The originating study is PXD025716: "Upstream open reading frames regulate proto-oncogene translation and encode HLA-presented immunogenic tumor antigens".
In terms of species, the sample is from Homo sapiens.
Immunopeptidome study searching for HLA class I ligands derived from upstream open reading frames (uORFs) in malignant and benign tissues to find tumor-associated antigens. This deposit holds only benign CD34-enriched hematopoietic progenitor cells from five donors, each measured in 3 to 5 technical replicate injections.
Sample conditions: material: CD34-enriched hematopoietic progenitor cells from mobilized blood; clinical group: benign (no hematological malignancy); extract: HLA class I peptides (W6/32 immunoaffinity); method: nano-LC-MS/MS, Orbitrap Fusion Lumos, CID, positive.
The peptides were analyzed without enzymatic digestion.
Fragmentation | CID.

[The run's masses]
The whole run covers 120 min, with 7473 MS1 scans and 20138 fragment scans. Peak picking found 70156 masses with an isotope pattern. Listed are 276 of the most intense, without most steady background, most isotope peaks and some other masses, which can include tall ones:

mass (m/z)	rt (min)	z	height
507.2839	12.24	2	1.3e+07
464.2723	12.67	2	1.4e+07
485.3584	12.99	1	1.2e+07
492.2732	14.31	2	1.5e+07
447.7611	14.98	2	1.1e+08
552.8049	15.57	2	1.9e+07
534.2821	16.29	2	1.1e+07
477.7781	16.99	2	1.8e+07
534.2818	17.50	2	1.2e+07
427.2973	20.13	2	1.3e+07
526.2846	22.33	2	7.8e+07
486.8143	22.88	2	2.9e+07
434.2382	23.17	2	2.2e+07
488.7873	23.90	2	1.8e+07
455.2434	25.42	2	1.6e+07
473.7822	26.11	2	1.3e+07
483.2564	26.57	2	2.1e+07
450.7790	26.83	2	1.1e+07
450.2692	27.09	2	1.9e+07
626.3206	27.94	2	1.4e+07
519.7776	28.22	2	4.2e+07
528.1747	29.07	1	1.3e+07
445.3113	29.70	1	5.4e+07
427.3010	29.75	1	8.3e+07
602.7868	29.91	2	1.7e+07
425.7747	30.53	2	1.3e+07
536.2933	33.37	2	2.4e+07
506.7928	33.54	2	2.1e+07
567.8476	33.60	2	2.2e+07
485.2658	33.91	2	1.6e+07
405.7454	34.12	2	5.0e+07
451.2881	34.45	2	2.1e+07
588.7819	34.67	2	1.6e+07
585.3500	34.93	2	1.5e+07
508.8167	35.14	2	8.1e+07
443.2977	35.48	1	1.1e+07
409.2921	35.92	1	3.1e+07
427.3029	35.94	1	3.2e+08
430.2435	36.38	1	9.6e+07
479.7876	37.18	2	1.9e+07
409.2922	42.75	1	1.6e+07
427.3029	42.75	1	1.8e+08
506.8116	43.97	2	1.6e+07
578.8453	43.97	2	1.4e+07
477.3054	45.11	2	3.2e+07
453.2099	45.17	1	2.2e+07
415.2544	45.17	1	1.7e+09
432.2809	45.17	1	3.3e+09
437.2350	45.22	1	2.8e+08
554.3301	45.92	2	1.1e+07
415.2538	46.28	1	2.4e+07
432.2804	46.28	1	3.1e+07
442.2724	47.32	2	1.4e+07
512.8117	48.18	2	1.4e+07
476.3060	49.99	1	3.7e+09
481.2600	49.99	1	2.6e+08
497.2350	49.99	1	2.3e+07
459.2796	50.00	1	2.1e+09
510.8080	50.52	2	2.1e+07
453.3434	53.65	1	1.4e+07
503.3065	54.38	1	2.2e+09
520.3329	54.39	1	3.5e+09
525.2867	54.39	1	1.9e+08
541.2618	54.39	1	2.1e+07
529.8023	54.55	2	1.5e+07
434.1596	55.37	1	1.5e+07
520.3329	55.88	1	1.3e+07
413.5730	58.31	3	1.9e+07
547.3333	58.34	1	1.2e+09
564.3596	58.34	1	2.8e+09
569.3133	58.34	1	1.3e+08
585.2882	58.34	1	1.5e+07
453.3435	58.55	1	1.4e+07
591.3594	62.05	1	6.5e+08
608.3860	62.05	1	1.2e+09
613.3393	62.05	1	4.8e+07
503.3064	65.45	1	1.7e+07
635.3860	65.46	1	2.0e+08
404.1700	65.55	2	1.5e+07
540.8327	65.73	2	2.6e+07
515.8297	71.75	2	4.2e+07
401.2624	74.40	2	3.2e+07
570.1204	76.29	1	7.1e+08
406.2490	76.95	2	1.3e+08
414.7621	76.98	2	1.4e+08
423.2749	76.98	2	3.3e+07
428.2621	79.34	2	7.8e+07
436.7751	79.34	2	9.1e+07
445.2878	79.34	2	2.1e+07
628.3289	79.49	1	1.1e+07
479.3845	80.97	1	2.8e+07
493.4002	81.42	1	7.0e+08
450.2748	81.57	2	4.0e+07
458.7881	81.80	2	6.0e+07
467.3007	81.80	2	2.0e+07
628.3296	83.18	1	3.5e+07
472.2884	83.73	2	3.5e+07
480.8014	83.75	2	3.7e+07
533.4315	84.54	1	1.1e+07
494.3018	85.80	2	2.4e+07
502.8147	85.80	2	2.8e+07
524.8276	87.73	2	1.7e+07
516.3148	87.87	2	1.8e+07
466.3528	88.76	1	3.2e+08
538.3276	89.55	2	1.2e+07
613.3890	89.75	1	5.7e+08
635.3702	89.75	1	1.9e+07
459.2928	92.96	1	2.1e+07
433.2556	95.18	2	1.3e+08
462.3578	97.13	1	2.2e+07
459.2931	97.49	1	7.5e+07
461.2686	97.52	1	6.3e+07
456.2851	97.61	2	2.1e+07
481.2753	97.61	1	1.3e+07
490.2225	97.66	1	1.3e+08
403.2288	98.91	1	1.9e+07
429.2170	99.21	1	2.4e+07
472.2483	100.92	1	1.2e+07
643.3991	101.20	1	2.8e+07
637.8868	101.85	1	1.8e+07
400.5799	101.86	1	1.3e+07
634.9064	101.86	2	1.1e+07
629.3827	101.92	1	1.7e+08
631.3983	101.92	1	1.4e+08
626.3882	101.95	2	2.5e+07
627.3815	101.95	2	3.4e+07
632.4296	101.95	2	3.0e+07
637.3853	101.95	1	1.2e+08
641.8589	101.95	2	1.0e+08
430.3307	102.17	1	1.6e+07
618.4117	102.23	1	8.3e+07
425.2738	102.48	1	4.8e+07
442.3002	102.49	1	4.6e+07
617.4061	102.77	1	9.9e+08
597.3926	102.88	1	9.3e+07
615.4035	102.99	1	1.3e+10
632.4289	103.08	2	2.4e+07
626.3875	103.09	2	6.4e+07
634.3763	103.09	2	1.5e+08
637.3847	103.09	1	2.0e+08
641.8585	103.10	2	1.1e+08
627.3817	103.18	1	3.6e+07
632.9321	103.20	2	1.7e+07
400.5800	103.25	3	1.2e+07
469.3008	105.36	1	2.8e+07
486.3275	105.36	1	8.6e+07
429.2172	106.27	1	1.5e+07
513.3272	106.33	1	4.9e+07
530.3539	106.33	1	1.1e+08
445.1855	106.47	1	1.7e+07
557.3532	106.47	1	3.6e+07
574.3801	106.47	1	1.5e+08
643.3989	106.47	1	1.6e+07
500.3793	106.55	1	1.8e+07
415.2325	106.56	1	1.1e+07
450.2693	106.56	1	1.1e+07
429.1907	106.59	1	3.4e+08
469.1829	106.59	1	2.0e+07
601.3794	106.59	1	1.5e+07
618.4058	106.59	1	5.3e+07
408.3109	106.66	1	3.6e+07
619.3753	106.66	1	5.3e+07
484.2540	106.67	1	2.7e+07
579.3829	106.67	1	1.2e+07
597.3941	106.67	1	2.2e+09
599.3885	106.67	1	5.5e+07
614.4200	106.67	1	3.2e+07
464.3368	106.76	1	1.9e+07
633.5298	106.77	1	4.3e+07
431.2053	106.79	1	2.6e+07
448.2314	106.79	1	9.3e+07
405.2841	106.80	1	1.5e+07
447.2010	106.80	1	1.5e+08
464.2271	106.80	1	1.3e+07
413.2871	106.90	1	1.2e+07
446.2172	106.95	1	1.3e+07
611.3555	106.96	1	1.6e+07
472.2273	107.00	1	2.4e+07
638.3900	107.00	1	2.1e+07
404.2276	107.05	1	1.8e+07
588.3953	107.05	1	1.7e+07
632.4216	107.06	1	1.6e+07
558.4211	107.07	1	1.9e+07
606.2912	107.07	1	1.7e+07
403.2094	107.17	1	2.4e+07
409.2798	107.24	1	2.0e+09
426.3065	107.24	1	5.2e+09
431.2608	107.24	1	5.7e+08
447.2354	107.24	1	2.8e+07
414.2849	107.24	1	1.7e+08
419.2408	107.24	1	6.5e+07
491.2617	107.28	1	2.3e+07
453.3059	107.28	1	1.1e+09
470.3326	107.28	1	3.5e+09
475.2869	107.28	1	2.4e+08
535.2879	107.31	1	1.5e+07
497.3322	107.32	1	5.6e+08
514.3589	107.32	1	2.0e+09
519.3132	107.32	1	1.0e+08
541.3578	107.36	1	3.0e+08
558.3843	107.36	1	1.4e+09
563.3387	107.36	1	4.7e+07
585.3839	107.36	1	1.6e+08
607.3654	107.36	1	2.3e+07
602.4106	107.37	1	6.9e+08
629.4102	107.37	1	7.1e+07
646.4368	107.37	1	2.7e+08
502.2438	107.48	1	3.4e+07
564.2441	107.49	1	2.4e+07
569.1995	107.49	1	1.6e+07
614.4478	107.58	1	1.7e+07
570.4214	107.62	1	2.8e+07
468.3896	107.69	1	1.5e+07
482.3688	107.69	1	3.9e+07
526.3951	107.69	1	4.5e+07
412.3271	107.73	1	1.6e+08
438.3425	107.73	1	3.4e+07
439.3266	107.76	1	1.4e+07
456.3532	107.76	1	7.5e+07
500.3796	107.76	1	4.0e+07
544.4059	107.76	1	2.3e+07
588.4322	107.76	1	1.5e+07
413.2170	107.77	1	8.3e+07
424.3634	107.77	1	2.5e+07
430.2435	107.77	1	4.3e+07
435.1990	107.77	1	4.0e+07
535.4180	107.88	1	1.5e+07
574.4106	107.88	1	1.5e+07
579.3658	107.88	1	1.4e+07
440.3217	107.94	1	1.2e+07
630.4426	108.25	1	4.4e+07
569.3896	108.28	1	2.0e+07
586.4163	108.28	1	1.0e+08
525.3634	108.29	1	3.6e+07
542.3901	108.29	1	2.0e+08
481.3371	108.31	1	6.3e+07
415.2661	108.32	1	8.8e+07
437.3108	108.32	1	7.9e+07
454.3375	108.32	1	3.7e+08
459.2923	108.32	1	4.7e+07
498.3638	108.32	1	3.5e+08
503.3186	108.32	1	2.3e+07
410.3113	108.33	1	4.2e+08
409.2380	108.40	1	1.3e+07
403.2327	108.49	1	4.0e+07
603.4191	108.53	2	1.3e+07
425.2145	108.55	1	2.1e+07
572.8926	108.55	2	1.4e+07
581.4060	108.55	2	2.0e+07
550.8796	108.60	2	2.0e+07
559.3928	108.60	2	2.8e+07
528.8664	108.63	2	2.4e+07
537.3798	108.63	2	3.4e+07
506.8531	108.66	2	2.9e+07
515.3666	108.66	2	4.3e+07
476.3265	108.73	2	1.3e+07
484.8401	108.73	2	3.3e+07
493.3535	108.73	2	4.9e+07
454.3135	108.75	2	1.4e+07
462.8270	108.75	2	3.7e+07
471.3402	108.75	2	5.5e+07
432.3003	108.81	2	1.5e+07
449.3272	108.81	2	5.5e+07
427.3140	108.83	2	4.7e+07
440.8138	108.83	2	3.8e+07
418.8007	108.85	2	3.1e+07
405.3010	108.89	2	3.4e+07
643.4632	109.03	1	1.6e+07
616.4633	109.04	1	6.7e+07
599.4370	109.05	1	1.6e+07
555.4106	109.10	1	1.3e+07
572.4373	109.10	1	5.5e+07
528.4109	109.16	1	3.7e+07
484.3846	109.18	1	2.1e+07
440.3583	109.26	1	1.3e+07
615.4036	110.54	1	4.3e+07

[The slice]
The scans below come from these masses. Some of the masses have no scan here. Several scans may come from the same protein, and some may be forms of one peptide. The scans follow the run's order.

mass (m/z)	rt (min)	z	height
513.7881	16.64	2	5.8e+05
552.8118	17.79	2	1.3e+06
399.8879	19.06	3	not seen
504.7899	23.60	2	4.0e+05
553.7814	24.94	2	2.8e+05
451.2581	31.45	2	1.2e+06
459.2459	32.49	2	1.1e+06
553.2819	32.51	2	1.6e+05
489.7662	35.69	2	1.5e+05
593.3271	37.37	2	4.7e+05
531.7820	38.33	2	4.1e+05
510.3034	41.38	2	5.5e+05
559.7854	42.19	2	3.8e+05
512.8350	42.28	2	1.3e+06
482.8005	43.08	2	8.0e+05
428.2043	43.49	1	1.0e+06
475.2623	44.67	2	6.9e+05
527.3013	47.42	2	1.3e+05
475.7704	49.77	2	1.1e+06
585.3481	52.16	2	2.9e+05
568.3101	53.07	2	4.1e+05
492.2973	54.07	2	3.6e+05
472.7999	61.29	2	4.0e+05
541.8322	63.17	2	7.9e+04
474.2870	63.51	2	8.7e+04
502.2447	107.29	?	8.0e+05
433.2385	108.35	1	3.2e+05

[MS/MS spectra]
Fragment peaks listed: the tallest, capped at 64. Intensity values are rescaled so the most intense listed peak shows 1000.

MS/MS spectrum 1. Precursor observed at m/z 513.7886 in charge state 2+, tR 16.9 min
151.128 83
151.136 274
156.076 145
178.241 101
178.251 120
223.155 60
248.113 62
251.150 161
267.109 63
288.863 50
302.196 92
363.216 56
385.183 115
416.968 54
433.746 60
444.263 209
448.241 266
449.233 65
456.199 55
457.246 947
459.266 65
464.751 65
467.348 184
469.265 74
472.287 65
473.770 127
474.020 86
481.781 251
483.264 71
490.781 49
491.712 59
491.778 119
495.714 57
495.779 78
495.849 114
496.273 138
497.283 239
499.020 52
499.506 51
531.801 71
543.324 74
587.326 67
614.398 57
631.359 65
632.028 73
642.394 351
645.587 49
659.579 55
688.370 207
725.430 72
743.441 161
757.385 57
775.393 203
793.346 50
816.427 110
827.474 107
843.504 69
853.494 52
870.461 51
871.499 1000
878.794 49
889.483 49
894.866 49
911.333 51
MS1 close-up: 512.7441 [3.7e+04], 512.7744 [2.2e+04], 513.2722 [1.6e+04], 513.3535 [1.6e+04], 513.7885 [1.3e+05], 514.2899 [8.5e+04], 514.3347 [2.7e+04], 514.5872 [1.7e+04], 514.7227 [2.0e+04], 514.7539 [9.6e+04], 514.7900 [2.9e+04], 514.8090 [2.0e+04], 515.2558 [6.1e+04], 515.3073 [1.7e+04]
Rank 1: RLSSVVTQH
Estimated confidence: 0.99
Protein: Tyrosine--tRNA ligase, cytoplasmic (YARS1, P54577)
Interpreted peaks:
b8: 871.499
b6: 642.394
b7: 743.441
y1: 156.076
y3: 385.183
b5: 543.324
b7-H2O: 725.430
a8: 843.504
y2-NH3: 267.109
a6: 614.398
y7: 757.385
b7-H2O++: 363.216
b8-H2O: 853.494
y8: 870.461

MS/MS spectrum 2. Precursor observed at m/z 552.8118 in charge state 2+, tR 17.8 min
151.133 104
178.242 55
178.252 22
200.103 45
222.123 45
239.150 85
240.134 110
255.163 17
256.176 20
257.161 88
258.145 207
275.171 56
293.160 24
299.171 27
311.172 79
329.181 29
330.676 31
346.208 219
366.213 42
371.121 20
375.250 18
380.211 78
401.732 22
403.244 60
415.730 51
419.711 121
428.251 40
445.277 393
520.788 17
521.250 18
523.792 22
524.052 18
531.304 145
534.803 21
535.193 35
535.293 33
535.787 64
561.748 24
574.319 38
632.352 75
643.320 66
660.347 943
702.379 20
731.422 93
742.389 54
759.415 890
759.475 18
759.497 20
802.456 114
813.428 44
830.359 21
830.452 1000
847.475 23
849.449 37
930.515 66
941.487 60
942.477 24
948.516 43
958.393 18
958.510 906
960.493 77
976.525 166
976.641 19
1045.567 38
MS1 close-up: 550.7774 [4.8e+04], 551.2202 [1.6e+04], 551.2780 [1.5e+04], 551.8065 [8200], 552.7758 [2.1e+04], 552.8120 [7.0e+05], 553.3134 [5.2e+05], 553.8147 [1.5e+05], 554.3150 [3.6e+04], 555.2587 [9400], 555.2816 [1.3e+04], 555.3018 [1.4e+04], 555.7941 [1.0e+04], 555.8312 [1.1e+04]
Rank 1: RVFQEVAQK
Estimated confidence: 0.99
Protein: Arf-GAP with GTPase, ANK repeat and PH domain-containing protein 2 (AGAP2, Q99490)
Interpreted peaks:
b7: 830.452
b5: 660.347
b8: 958.510
b6: 759.415
y4: 445.277
y3: 346.208
y2-NH3: 258.145
b4: 531.304
a7: 802.456
a6: 731.422
y2-H2O: 257.161
b2-NH3: 239.150
b6++: 380.211
a5: 632.352
b5-NH3: 643.320
a8: 930.515
b8-NH3: 941.487
b3: 403.244
y2: 275.171
b6-NH3: 742.389
b7++: 415.730
int AQ: 200.103
b7-NH3: 813.428
y8: 948.516
y4-NH3: 428.251
y5: 574.319
y7: 849.449
b5++: 330.676
y3-NH3: 329.181
int VAQ: 299.171
y6: 702.379
b2: 256.176
a3: 375.250

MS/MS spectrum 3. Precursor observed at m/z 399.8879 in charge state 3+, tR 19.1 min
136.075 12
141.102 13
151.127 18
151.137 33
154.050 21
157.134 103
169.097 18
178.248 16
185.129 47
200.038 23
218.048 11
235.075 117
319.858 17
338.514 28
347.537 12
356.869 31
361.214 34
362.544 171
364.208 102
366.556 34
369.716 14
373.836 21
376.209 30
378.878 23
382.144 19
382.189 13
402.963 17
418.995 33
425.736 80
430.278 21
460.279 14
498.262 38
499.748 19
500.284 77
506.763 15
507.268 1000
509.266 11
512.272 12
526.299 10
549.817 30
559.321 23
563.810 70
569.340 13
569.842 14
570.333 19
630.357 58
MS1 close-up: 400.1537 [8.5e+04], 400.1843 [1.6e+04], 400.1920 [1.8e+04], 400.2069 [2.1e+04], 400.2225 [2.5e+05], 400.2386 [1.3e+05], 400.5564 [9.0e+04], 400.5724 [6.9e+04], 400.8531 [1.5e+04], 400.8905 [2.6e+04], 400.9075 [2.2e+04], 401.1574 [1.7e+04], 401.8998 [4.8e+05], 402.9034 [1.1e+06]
Rank 1: ALYEYARRR
Estimated confidence: 0.95
Protein: Lipid droplet-regulating VLDL assembly factor AUP1 (AUP1, Q9Y679)
Interpreted peaks:
y7++: 507.268
a2: 157.134
y6++: 425.736
y8++: 563.810
b2: 185.129
y7-H2O++: 498.262
y5++: 361.214
y8+++: 376.209
y7+++: 338.514
b8++: 512.272
imm(Y): 136.075

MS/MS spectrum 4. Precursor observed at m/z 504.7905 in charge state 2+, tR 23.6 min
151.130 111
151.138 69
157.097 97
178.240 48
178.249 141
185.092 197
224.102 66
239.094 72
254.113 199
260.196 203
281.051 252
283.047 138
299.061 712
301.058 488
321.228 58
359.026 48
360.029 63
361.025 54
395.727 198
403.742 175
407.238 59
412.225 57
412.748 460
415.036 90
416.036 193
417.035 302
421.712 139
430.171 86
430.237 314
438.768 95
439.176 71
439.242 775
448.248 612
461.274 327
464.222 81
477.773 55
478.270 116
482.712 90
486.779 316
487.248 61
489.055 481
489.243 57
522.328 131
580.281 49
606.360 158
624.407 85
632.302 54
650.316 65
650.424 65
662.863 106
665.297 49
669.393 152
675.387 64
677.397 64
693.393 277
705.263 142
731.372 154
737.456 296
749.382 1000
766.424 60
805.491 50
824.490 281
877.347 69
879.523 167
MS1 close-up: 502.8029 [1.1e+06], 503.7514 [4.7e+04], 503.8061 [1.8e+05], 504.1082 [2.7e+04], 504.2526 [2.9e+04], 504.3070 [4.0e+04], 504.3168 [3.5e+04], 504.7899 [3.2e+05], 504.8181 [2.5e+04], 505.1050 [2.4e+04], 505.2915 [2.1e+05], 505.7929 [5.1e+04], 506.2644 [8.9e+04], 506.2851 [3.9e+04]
Rank 1: SPSSKYVKL
Estimated confidence: 0.99
Protein: BTB/POZ domain-containing adapter for CUL3-mediated RhoA degradation protein 3 (KCTD10, Q9H3F6)
Interpreted peaks:
b7: 749.382
b8++: 439.242
y7++: 412.748
y8++: 461.274
b8-H2O++: 430.237
y6: 737.456
y7: 824.490
y2: 260.196
b3-H2O: 254.113
b2: 185.092
y7-H2O++: 403.742
b7-H2O: 731.372
y4: 522.328
a2: 157.097
y5: 650.424
b6: 650.316
b5: 487.248
b6-H2O: 632.302

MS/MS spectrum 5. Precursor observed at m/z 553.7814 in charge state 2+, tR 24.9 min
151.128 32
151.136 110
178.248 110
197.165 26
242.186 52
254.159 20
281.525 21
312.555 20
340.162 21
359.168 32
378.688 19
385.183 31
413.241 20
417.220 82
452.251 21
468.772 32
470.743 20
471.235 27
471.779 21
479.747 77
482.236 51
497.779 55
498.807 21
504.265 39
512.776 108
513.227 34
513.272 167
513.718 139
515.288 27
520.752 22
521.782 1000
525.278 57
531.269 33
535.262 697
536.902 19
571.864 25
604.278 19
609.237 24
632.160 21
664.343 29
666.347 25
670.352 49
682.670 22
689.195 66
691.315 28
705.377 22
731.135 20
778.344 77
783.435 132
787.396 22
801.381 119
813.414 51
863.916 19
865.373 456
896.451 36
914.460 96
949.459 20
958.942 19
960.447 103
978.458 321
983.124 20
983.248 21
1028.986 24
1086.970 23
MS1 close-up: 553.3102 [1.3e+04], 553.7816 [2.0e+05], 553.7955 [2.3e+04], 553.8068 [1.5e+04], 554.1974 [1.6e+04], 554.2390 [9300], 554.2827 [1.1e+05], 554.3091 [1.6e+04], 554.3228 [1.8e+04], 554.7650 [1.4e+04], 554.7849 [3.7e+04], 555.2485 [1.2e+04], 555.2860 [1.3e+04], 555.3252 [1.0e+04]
Rank 1: unknown

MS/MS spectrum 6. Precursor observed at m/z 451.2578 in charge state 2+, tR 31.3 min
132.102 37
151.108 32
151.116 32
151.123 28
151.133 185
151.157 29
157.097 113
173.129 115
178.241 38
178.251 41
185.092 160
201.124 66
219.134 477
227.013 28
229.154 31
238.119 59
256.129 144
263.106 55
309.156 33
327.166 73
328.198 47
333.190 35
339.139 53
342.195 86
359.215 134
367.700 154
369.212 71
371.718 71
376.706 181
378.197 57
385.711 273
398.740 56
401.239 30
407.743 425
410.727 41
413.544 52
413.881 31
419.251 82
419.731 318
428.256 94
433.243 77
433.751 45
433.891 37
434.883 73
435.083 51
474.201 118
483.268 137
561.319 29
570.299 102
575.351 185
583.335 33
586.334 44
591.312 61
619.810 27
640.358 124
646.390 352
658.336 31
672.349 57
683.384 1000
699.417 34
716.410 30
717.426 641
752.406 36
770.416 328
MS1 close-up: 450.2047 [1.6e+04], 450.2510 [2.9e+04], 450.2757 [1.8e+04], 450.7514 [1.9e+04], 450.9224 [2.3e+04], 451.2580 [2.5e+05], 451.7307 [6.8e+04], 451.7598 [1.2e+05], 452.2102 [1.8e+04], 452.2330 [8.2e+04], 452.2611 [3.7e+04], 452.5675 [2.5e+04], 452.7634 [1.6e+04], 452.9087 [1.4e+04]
Rank 1: SPAARSLSL
Estimated confidence: 0.99
Protein: Periaxin (PRX, Q9BXM0)
Interpreted peaks:
b7: 683.384
y7: 717.426
y2: 219.134
y8++: 407.743
y6: 646.390
b8: 770.416
b8++: 385.711
y5: 575.351
b8-H2O++: 376.706
b2: 185.092
b3: 256.129
b5: 483.268
y7++: 359.215
a2: 157.097
b6: 570.299
b7++: 342.195
y4: 419.251
b4: 327.166
y2-H2O: 201.124
b3-H2O: 238.119
y8-H2O++: 398.740
y1: 132.102
b8-H2O: 752.406
b7-H2O++: 333.190
y7-H2O: 699.417
b4-H2O: 309.156
y4-H2O: 401.239

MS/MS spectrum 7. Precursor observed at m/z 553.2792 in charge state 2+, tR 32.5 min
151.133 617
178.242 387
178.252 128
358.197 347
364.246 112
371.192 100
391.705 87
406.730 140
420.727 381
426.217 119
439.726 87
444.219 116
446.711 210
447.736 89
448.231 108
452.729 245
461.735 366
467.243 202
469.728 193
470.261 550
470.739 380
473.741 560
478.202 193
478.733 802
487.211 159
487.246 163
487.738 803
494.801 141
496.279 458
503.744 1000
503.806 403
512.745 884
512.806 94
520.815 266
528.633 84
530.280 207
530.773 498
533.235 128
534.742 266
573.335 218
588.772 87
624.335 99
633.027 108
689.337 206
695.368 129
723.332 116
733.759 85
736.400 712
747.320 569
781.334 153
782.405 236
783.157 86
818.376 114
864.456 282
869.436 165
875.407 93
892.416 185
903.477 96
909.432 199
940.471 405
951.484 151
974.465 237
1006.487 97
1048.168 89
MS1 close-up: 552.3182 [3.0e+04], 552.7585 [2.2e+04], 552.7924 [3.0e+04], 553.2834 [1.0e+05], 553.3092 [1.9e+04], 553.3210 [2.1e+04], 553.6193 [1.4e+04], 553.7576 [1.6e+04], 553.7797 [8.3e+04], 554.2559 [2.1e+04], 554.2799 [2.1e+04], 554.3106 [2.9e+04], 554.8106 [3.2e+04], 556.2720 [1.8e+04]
Rank 1: VPKSPDASSAF
Estimated confidence: 0.99
Protein: mRNA export factor GLE1 (GLE1, Q53GS7)
Interpreted peaks:
y10++: 503.744
b10: 940.471
b10++: 470.739
b10-H2O++: 461.735
b8: 782.405
y9-NH3++: 446.711
y9: 909.432
b9: 869.436
y8: 781.334
b7: 695.368
b9-H2O++: 426.217
b6: 624.335
y10: 1006.487
b8++: 391.705
Another precursor seems to contribute: GPSGAYREGVL, charge 2, m/z 553.28; its peaks: b6 533.235, y5 573.335, b7 689.337, y6 736.400, b8 818.376, y8 864.456, y9 951.484, b10 974.465

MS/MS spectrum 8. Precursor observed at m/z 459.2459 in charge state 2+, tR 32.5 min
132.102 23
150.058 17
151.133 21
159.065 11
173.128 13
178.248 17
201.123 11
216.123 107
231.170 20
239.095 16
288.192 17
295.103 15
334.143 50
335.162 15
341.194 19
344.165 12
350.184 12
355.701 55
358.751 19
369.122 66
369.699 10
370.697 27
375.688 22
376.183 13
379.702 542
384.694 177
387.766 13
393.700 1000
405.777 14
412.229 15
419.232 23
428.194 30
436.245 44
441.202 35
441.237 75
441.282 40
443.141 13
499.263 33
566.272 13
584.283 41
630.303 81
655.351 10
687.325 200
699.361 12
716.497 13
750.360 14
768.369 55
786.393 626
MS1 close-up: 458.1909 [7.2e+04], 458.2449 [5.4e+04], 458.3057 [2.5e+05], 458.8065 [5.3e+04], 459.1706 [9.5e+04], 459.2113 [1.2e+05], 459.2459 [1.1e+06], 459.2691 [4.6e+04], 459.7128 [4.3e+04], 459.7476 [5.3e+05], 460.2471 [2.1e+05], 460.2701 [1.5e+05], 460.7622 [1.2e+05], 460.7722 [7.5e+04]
Rank 1: SPRASMGVL
Estimated confidence: 0.99
Protein: TP53-binding protein 1 (TP53BP1, Q12888)
Interpreted peaks:
b8++: 393.700
b8: 786.393
b7: 687.325
b8-H2O++: 384.694
b6: 630.303
b5: 499.263
y1: 132.102
y4: 419.232
y2: 231.170
b3: 341.194
y3: 288.192
b4: 412.229
b7-H2O++: 335.162
b7++: 344.165

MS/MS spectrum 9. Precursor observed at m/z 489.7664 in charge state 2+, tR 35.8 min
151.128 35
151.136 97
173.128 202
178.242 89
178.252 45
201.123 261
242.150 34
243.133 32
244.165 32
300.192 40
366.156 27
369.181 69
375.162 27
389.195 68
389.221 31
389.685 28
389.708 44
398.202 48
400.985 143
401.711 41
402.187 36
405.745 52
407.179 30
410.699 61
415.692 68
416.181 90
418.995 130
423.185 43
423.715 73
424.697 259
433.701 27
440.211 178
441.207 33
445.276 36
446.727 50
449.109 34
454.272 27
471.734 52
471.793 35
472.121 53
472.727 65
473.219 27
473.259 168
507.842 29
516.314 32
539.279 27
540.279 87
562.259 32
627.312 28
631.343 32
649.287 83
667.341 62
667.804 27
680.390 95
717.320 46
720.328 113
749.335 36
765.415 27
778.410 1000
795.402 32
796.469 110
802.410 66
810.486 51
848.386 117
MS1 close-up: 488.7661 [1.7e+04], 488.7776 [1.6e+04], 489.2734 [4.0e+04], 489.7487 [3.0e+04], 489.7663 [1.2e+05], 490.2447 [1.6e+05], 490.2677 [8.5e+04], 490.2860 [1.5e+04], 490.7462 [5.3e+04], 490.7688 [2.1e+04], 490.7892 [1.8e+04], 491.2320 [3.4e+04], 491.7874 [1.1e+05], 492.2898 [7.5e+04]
Rank 1: TVFDAGLQK
Estimated confidence: 0.99
Protein: Transcription factor Gibbin (AHDC1, Q5TGY3)
Interpreted peaks:
y7: 778.410
b2: 201.123
a2: 173.128
y7++: 389.708
y4: 445.276
int AGL: 242.150
y6: 631.343
y5: 516.314

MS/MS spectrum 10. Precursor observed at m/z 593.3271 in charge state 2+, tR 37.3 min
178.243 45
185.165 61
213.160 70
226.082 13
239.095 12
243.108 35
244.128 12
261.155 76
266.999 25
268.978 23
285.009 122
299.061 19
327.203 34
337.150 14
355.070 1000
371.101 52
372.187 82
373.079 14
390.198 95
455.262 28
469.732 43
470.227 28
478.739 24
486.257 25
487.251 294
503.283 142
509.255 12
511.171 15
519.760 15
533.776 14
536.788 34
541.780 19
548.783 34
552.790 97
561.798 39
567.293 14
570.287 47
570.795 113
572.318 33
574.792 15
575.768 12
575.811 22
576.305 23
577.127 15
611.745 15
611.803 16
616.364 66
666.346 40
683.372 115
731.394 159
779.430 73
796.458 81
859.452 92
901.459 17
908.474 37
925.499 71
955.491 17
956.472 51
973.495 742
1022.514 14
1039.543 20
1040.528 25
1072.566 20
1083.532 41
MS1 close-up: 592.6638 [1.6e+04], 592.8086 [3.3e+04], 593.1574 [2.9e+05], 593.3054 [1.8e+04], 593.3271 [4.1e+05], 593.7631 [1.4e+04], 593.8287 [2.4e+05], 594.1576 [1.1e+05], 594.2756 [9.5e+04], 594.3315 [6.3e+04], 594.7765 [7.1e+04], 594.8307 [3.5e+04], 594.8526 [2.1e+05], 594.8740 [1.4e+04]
Rank 1: LVNQDILENK
Estimated confidence: 0.99
Protein: DNA primase small subunit (PRIM1, P49642)
Interpreted peaks:
y8: 973.495
y8++: 487.251
y6: 731.394
y4: 503.283
b6: 683.372
y3: 390.198
y7: 859.452
y3-H2O: 372.187
b7: 796.458
y2: 261.155
b7-NH3: 779.430
b8: 925.499
b2: 213.160
y5: 616.364
a2: 185.165
y8-NH3: 956.472
b5: 570.287
b6-NH3: 666.346
b8-NH3: 908.474
int NQ: 243.108
b3: 327.203
y9++: 536.788
b4: 455.262
y4-NH3: 486.257
y8-NH3++: 478.739
y9: 1072.566
b9: 1039.543
y8-H2O: 955.491
b9-NH3: 1022.514
y2-NH3: 244.128

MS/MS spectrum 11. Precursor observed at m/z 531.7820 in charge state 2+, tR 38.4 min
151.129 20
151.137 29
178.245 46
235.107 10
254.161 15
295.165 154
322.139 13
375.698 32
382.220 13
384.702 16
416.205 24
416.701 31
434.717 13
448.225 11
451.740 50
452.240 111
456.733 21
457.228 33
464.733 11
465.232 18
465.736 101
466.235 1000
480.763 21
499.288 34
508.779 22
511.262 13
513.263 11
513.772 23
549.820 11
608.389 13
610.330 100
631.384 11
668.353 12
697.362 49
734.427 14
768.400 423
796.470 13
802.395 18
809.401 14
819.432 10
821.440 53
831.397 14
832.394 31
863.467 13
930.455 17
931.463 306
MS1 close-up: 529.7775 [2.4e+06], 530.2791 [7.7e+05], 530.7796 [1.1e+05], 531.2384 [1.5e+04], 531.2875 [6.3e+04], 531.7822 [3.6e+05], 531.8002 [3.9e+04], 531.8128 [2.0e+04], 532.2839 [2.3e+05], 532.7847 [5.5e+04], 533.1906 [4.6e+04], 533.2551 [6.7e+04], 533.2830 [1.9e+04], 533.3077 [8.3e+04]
Rank 1: RPQEVSAYL
Estimated confidence: 0.99
Protein: Armadillo repeat-containing protein 6 (ARMC6, Q6NXE6)
Interpreted peaks:
b8++: 466.235
b7: 768.400
b8: 931.463
y2: 295.165
b5: 610.330
b6: 697.362
b8-H2O++: 457.228
b7-H2O++: 375.698
b7++: 384.702
b2: 254.161
y7: 809.401
int SAY: 322.139
b3: 382.220
b4: 511.262
int AY: 235.107

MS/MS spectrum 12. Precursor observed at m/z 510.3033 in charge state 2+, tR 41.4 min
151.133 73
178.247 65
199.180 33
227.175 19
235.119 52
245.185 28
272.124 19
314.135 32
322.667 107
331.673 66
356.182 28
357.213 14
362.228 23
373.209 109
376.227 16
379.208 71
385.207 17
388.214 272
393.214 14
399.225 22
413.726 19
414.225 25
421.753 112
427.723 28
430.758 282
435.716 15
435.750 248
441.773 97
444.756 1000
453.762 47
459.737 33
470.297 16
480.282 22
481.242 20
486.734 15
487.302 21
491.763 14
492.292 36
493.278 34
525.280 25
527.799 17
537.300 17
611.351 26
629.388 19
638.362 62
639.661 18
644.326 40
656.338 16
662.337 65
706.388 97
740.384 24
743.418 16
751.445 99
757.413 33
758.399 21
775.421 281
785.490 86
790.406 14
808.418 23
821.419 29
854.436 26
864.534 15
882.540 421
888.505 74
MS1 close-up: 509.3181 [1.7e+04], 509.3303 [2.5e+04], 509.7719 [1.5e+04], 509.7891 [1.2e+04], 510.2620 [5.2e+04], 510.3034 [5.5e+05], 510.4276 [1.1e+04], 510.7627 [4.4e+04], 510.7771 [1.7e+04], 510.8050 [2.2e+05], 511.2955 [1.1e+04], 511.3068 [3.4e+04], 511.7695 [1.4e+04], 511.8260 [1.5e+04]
Rank 1: HPRVGDLIL
Estimated confidence: 0.99
Protein: mRNA export factor GLE1 (GLE1, Q53GS7)
Interpreted peaks:
b8++: 444.756
y8: 882.540
b7: 775.421
b7++: 388.214
b8-H2O++: 435.750
b3-H2O: 373.209
b6-H2O++: 322.667
y8++: 441.773
y7: 785.490
b8: 888.505
b7-H2O++: 379.208
b6++: 331.673
b6: 662.337
int PRVGDL: 638.362
b2: 235.119
b6-H2O: 644.326
b7-H2O: 757.413
y2: 245.185
int PRVGD: 525.280
int GDLI: 399.225
b7-NH3: 758.399
y2-H2O: 227.175
int VGD: 272.124
y6: 629.388
int VGDL: 385.207
y8-H2O: 864.534

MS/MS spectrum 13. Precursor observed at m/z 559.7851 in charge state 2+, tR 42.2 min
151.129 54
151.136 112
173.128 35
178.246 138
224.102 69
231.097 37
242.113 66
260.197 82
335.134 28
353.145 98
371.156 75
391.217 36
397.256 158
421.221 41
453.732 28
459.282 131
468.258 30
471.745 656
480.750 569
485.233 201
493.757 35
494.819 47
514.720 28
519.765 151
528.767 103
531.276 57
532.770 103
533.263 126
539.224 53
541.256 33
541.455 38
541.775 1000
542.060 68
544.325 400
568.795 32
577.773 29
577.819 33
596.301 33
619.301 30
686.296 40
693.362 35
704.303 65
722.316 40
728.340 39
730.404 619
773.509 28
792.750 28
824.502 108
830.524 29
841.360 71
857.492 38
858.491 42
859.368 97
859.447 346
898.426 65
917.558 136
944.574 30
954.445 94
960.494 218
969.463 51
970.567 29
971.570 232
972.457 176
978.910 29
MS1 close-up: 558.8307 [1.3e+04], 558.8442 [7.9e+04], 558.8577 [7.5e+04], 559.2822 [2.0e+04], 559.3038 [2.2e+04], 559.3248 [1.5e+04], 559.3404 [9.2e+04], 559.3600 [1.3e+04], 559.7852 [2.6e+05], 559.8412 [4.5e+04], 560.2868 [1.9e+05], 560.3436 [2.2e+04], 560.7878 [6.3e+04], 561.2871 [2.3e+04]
Rank 1: GTTEWFHLK
Estimated confidence: 0.99
Protein: Protein unc-13 homolog D (UNC13D, Q70J99)
Interpreted peaks:
y7-H2O++: 471.745
y5: 730.404
y7++: 480.750
y4: 544.325
y6: 859.447
y7: 960.494
b8: 972.457
y3: 397.256
b7: 859.368
b8-H2O: 954.445
y2: 260.197
b4-H2O: 371.156
b7-H2O: 841.360
b3-H2O: 242.113
b6-H2O: 704.303
y8++: 531.276
y6-H2O++: 421.221
b6: 722.316
int TE: 231.097

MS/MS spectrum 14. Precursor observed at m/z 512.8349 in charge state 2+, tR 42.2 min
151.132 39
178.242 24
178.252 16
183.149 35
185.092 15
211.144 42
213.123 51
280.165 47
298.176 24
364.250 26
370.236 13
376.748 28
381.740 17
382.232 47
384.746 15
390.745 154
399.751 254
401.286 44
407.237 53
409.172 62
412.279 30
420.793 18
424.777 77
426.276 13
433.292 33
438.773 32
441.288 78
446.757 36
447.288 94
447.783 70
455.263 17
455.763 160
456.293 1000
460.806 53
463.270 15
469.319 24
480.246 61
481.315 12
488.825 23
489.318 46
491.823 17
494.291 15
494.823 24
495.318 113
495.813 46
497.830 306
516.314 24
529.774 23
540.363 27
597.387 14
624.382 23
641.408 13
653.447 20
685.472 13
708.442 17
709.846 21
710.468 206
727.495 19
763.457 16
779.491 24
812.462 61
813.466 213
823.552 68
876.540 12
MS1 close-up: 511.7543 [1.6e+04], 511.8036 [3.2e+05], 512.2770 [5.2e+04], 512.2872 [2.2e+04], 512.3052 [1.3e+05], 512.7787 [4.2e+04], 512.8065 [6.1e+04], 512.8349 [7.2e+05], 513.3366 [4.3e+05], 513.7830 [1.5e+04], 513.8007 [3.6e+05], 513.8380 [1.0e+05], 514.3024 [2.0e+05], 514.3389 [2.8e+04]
Rank 1: SPLGLRRIL
Estimated confidence: 0.99
Protein: Rho guanine nucleotide exchange factor 2 (ARHGEF2, Q92974)
Interpreted peaks:
y6-NH3: 710.468
b7++: 390.745
b8++: 447.288
y7-NH3: 823.552
y8-NH3++: 460.806
b3-H2O: 280.165
b7-NH3++: 382.232
y3: 401.286
b8-NH3++: 438.773
y7-NH3++: 412.279
y4-NH3: 540.363
y6++: 364.250
b3: 298.176
y8++: 469.319
b6: 624.382
y5-NH3: 653.447
y6: 727.495
y7++: 420.793
b7-H2O++: 381.740
b7-NH3: 763.457
b2: 185.092
b8-NH3: 876.540

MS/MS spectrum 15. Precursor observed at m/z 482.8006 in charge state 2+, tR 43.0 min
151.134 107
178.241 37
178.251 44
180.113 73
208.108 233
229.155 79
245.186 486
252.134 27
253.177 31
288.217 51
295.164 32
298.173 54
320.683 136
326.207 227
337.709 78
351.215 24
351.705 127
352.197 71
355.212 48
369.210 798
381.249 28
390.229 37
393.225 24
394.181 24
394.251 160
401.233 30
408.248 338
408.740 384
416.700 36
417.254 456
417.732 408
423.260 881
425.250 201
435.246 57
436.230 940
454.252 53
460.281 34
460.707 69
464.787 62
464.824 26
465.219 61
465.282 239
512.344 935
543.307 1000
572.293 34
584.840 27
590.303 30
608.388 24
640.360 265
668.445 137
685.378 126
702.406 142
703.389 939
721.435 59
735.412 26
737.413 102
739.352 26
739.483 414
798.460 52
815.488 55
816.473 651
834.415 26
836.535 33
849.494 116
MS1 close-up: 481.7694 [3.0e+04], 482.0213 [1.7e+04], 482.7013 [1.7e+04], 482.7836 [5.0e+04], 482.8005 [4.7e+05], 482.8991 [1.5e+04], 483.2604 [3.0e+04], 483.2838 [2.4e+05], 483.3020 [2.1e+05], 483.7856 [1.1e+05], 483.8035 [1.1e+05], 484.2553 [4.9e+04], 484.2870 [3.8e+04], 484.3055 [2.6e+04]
Rank 1: QPARPGLLL
Estimated confidence: 0.99
Protein: Phosphoribosylformylglycinamidine synthase (PFAS, O15067)
Interpreted peaks:
b4-NH3: 436.230
b7-NH3: 703.389
y5: 512.344
b8-NH3: 816.473
y2: 245.186
b8++: 417.254
y7: 739.483
b8-NH3++: 408.740
b8-H2O++: 408.248
b2-H2O: 208.108
b7-H2O: 702.406
y6: 668.445
b7-H2O++: 351.705
b7-NH3++: 352.197
b4-H2O: 435.246
b8-H2O: 815.488
y8: 836.535
b6-H2O++: 295.164
b6-NH3: 590.303
int PGLL: 381.249
Another precursor seems to contribute: MIRAAPPPL, charge 2, m/z 483.28; its peaks: y2 229.155, y3 326.207, b3 401.233, y4 423.260, b5 543.307, b6 640.360, y7 721.435, b7 737.413

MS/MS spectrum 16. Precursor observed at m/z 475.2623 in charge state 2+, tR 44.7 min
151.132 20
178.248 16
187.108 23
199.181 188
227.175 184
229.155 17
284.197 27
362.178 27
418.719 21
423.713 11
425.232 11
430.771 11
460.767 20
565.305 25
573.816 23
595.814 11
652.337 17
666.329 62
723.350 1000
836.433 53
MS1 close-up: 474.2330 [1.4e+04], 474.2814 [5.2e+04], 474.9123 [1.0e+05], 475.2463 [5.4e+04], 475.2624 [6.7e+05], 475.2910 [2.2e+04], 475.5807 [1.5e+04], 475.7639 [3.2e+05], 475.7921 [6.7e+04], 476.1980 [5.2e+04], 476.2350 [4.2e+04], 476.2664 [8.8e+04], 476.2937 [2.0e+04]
Rank 1: ILGPMFSGK
Estimated confidence: 0.90
Protein: Thymidine kinase, cytosolic (TK1, P04183)
Interpreted peaks:
y7: 723.350
a2: 199.181
b2: 227.175
y6: 666.329
y8: 836.433
b3: 284.197
y7++: 362.178
y2-NH3: 187.108
y8++: 418.719

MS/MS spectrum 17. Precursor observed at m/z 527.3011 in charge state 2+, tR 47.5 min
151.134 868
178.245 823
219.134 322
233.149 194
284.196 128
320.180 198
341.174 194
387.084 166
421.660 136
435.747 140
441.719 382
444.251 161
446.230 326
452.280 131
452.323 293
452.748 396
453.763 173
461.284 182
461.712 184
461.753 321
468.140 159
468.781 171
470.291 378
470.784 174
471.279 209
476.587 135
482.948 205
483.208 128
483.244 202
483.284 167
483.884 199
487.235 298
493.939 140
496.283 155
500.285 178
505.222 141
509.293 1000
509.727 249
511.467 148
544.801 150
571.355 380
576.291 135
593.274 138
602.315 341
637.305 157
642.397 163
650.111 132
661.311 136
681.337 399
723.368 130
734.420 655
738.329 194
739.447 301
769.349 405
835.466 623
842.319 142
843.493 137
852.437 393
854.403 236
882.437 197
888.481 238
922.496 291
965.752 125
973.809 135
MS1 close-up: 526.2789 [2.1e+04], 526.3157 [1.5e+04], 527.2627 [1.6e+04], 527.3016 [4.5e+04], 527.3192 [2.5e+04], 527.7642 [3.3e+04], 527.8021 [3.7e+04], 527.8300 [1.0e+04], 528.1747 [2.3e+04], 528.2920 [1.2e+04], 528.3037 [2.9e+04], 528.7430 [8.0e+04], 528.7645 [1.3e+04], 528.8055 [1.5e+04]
Rank 1: SIRTIYTSL
Estimated confidence: 0.95
Protein: KICSTOR subunit 2 (KICS2, Q96MD2)
Interpreted peaks:
b6: 734.420
b7: 835.466
b8-H2O++: 452.748
b5: 571.355
y2: 219.134
b8++: 461.753
b8: 922.496
y4: 483.244
y3: 320.180

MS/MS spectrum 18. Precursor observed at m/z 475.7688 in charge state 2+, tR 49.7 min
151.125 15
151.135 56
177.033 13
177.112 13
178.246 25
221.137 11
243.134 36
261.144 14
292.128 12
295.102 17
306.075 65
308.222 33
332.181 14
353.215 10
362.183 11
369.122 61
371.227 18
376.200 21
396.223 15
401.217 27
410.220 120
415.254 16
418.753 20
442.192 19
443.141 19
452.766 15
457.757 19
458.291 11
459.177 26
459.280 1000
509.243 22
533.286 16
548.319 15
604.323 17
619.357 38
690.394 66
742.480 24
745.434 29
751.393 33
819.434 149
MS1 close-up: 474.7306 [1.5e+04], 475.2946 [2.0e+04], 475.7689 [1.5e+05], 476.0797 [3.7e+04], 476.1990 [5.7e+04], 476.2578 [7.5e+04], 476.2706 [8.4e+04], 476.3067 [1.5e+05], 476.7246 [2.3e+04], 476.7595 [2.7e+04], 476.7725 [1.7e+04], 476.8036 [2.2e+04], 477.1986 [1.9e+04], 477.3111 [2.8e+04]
Rank 1: SPLHLAAEL
Estimated confidence: 0.99
Protein: Arf-GAP with GTPase, ANK repeat and PH domain-containing protein 2 (AGAP2, Q99490)
Interpreted peaks:
b8: 819.434
b8++: 410.220
b7: 690.394
b6: 619.357
y2-H2O: 243.134
b8-H2O++: 401.217
b5: 548.319
y3: 332.181
y2: 261.144

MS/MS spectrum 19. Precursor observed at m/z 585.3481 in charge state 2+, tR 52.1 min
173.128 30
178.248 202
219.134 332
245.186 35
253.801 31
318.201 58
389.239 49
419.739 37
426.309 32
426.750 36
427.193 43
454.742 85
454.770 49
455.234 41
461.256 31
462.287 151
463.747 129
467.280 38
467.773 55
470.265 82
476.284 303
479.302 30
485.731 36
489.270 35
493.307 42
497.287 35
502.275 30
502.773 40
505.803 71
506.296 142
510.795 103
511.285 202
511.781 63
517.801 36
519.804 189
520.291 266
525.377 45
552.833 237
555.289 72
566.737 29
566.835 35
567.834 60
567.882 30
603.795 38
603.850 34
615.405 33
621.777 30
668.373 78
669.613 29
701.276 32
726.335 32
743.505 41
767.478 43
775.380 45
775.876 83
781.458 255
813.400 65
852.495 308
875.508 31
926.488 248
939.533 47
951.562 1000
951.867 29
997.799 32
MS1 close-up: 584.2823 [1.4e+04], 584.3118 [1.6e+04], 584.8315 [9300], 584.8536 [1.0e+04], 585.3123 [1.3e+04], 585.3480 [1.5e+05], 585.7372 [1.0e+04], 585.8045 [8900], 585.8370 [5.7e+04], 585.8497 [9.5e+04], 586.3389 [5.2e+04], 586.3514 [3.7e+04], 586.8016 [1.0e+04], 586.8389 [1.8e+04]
Rank 1: SPNQKLLAVSL
Estimated confidence: 0.99
Protein: WD repeat-containing protein 3 (WDR3, Q9UNX4)
Interpreted peaks:
b9: 951.562
y2: 219.134
b8: 852.495
b9++: 476.284
b7: 781.458
b10-NH3++: 511.285
b10++: 519.804
b10-H2O++: 510.795
b6: 668.373
b5: 555.289
y3: 318.201
b9-NH3++: 467.773
y4: 389.239
b4: 427.193
y9++: 493.307
y7: 743.505
b9-H2O++: 467.280
b8++: 426.750
y6: 615.405
int KLLA: 426.309

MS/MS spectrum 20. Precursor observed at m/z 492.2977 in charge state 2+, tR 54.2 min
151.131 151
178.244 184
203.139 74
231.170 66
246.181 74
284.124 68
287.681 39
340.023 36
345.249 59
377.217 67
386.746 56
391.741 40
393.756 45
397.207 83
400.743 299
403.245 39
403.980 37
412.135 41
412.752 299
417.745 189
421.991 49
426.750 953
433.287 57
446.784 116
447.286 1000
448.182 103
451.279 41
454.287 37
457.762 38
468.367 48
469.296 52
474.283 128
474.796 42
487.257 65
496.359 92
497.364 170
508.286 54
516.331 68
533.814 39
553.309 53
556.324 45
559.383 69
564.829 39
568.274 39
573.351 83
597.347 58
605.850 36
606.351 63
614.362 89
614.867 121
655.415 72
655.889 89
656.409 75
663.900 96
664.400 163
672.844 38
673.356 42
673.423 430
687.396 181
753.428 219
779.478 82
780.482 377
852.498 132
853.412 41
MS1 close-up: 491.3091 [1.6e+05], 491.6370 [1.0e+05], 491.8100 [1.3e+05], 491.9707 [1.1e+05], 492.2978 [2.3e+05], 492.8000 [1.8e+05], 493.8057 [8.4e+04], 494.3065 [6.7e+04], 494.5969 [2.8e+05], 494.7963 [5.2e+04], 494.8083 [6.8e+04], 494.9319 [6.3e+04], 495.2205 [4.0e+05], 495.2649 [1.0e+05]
Rank 1: GPRLESLVL
Estimated confidence: 0.85
Runners-up: none of these 0.15
Protein: Guanylate-binding protein 1 (GBP1, P32455) (or a close relative)
Interpreted peaks:
b8++: 426.750
y6: 673.423
b7: 753.428
b8-H2O++: 417.745
b8: 852.498
b7++: 377.217
y2: 231.170
b5: 553.309

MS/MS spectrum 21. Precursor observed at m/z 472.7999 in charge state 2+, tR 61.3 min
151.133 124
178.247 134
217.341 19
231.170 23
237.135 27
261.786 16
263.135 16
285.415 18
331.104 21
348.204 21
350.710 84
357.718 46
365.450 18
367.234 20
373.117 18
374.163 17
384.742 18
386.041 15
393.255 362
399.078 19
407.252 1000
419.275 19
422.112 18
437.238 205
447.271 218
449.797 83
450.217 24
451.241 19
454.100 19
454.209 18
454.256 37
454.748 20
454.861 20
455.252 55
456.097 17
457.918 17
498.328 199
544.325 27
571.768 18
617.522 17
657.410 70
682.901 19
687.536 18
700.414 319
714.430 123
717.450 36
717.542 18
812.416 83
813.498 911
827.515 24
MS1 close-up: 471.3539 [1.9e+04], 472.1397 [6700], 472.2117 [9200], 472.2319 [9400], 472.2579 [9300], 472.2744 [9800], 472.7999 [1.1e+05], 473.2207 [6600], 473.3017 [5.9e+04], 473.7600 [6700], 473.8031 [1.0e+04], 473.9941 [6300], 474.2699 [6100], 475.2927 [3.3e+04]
Rank 1: LPHVPLGVI
Estimated confidence: 0.99
Protein: Lipid droplet-regulating VLDL assembly factor AUP1 (AUP1, Q9Y679)
Interpreted peaks:
b8++: 407.252
b8: 813.498
b4: 447.271
y5: 498.328
b7: 714.430
b6: 657.410
b7++: 357.718
int HV: 237.135
b5: 544.325
y2: 231.170
b3: 348.204
int VPLG: 367.234
a4: 419.275

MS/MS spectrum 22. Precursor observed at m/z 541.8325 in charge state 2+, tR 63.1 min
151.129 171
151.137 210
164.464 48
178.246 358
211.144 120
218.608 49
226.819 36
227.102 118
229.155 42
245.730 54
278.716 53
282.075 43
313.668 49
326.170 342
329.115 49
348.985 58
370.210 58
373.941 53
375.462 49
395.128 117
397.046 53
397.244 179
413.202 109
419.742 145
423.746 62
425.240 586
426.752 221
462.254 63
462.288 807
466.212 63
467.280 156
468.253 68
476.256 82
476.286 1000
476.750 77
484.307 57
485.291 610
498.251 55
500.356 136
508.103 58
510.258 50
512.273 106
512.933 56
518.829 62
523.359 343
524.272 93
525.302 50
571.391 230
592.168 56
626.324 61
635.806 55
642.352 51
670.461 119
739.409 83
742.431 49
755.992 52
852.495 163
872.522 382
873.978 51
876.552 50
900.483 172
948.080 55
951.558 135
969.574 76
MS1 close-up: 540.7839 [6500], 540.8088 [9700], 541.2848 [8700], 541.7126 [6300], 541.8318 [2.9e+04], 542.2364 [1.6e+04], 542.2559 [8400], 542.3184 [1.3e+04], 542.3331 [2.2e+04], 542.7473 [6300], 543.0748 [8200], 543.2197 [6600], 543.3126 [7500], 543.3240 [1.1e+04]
Rank 1: LPSDVARLVL
Estimated confidence: 0.99
Protein: Protein NPAT (NPAT, Q14207)
Interpreted peaks:
b9++: 476.286
y9++: 485.291
y8: 872.522
y5: 571.391
b8++: 426.752
b8: 852.495
b9-H2O++: 467.280
y4: 500.356
b9: 951.558
b2: 211.144
y6: 670.461
b4: 413.202
b5: 512.273
b7: 739.409
y9: 969.574
int PSDVAR: 626.324
b7++: 370.210

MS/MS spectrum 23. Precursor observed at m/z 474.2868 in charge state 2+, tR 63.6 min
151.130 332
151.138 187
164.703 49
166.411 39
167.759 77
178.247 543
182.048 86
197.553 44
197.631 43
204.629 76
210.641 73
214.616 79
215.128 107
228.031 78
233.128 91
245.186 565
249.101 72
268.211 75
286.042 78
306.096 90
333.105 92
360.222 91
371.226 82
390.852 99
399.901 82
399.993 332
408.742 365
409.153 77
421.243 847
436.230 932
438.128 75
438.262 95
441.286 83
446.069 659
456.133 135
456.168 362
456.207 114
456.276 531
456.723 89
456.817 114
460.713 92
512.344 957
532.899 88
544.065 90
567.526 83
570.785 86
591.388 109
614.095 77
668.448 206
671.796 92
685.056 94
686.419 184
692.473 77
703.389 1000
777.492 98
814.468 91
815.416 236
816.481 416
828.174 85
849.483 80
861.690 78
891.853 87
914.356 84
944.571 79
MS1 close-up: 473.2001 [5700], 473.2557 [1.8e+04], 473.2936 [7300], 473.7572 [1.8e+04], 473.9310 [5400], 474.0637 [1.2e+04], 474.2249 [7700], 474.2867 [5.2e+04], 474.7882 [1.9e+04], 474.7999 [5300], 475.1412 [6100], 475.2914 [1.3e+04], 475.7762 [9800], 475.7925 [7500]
Compared with scan 15, the neutral mass is about 17.03 Da lighter. Shared peaks include that scan's y2, y5 and y6. Shifted by that mass, divided by the ion's charge: scan 15's b8++ to 408.742.
Rank 1: (pyro)-QPARPGLLL
Estimated confidence: 0.90
Protein: Phosphoribosylformylglycinamidine synthase (PFAS, O15067)
Interpreted peaks:
b7: 703.389
y5: 512.344
b4: 436.230
y2: 245.186
b8: 816.481
b8++: 408.742
y6: 668.448

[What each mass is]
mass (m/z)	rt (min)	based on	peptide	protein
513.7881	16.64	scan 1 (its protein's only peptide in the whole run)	RLSSVVTQH	YARS1 (rests on one peptide)
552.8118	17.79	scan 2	RVFQEVAQK	AGAP2
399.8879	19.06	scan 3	ALYEYARRR	AUP1
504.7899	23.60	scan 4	SPSSKYVKL	KCTD10
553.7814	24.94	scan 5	unknown	-
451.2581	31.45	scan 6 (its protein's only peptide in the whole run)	SPAARSLSL	PRX (rests on one peptide)
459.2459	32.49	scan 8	SPRASMGVL	TP53BP1
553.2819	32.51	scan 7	VPKSPDASSAF	GLE1
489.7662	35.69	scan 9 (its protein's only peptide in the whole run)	TVFDAGLQK	AHDC1 (rests on one peptide)
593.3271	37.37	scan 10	LVNQDILENK	PRIM1
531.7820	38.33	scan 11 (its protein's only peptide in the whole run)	RPQEVSAYL	ARMC6 (rests on one peptide)
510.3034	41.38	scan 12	HPRVGDLIL	GLE1
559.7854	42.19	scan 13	GTTEWFHLK	UNC13D
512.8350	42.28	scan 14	SPLGLRRIL	ARHGEF2
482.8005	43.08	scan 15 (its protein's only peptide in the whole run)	QPARPGLLL	PFAS (rests on one peptide)
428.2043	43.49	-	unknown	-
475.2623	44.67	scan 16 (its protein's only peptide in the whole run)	ILGPMFSGK	TK1 (rests on one peptide)
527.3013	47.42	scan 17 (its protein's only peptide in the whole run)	SIRTIYTSL	KICS2 (rests on one peptide)
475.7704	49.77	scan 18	SPLHLAAEL	AGAP2
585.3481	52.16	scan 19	SPNQKLLAVSL	WDR3
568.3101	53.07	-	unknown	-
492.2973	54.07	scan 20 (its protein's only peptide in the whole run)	GPRLESLVL	GBP1 (or a close relative) (rests on one peptide)
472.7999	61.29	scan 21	LPHVPLGVI	AUP1
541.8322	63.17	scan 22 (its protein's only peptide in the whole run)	LPSDVARLVL	NPAT (rests on one peptide)
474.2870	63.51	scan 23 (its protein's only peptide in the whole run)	(pyro)-QPARPGLLL	PFAS (rests on one peptide)
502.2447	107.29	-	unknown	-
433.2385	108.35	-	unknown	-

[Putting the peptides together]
- Scans 2 and 18: 2 peptides of Arf-GAP with GTPase, ANK repeat and PH domain-containing protein 2 (AGAP2, Q99490). These scans cover residues 557-565 and 1093-1101 of its 1192 residues.
- Scans 3 and 21: 2 peptides of Lipid droplet-regulating VLDL assembly factor AUP1 (AUP1, Q9Y679). These scans cover residues 308-316 and 392-400 of its 410 residues.
- Scans 7 and 12: 2 peptides of mRNA export factor GLE1 (GLE1, Q53GS7). These scans cover residues 85-95 and 513-521 of its 698 residues.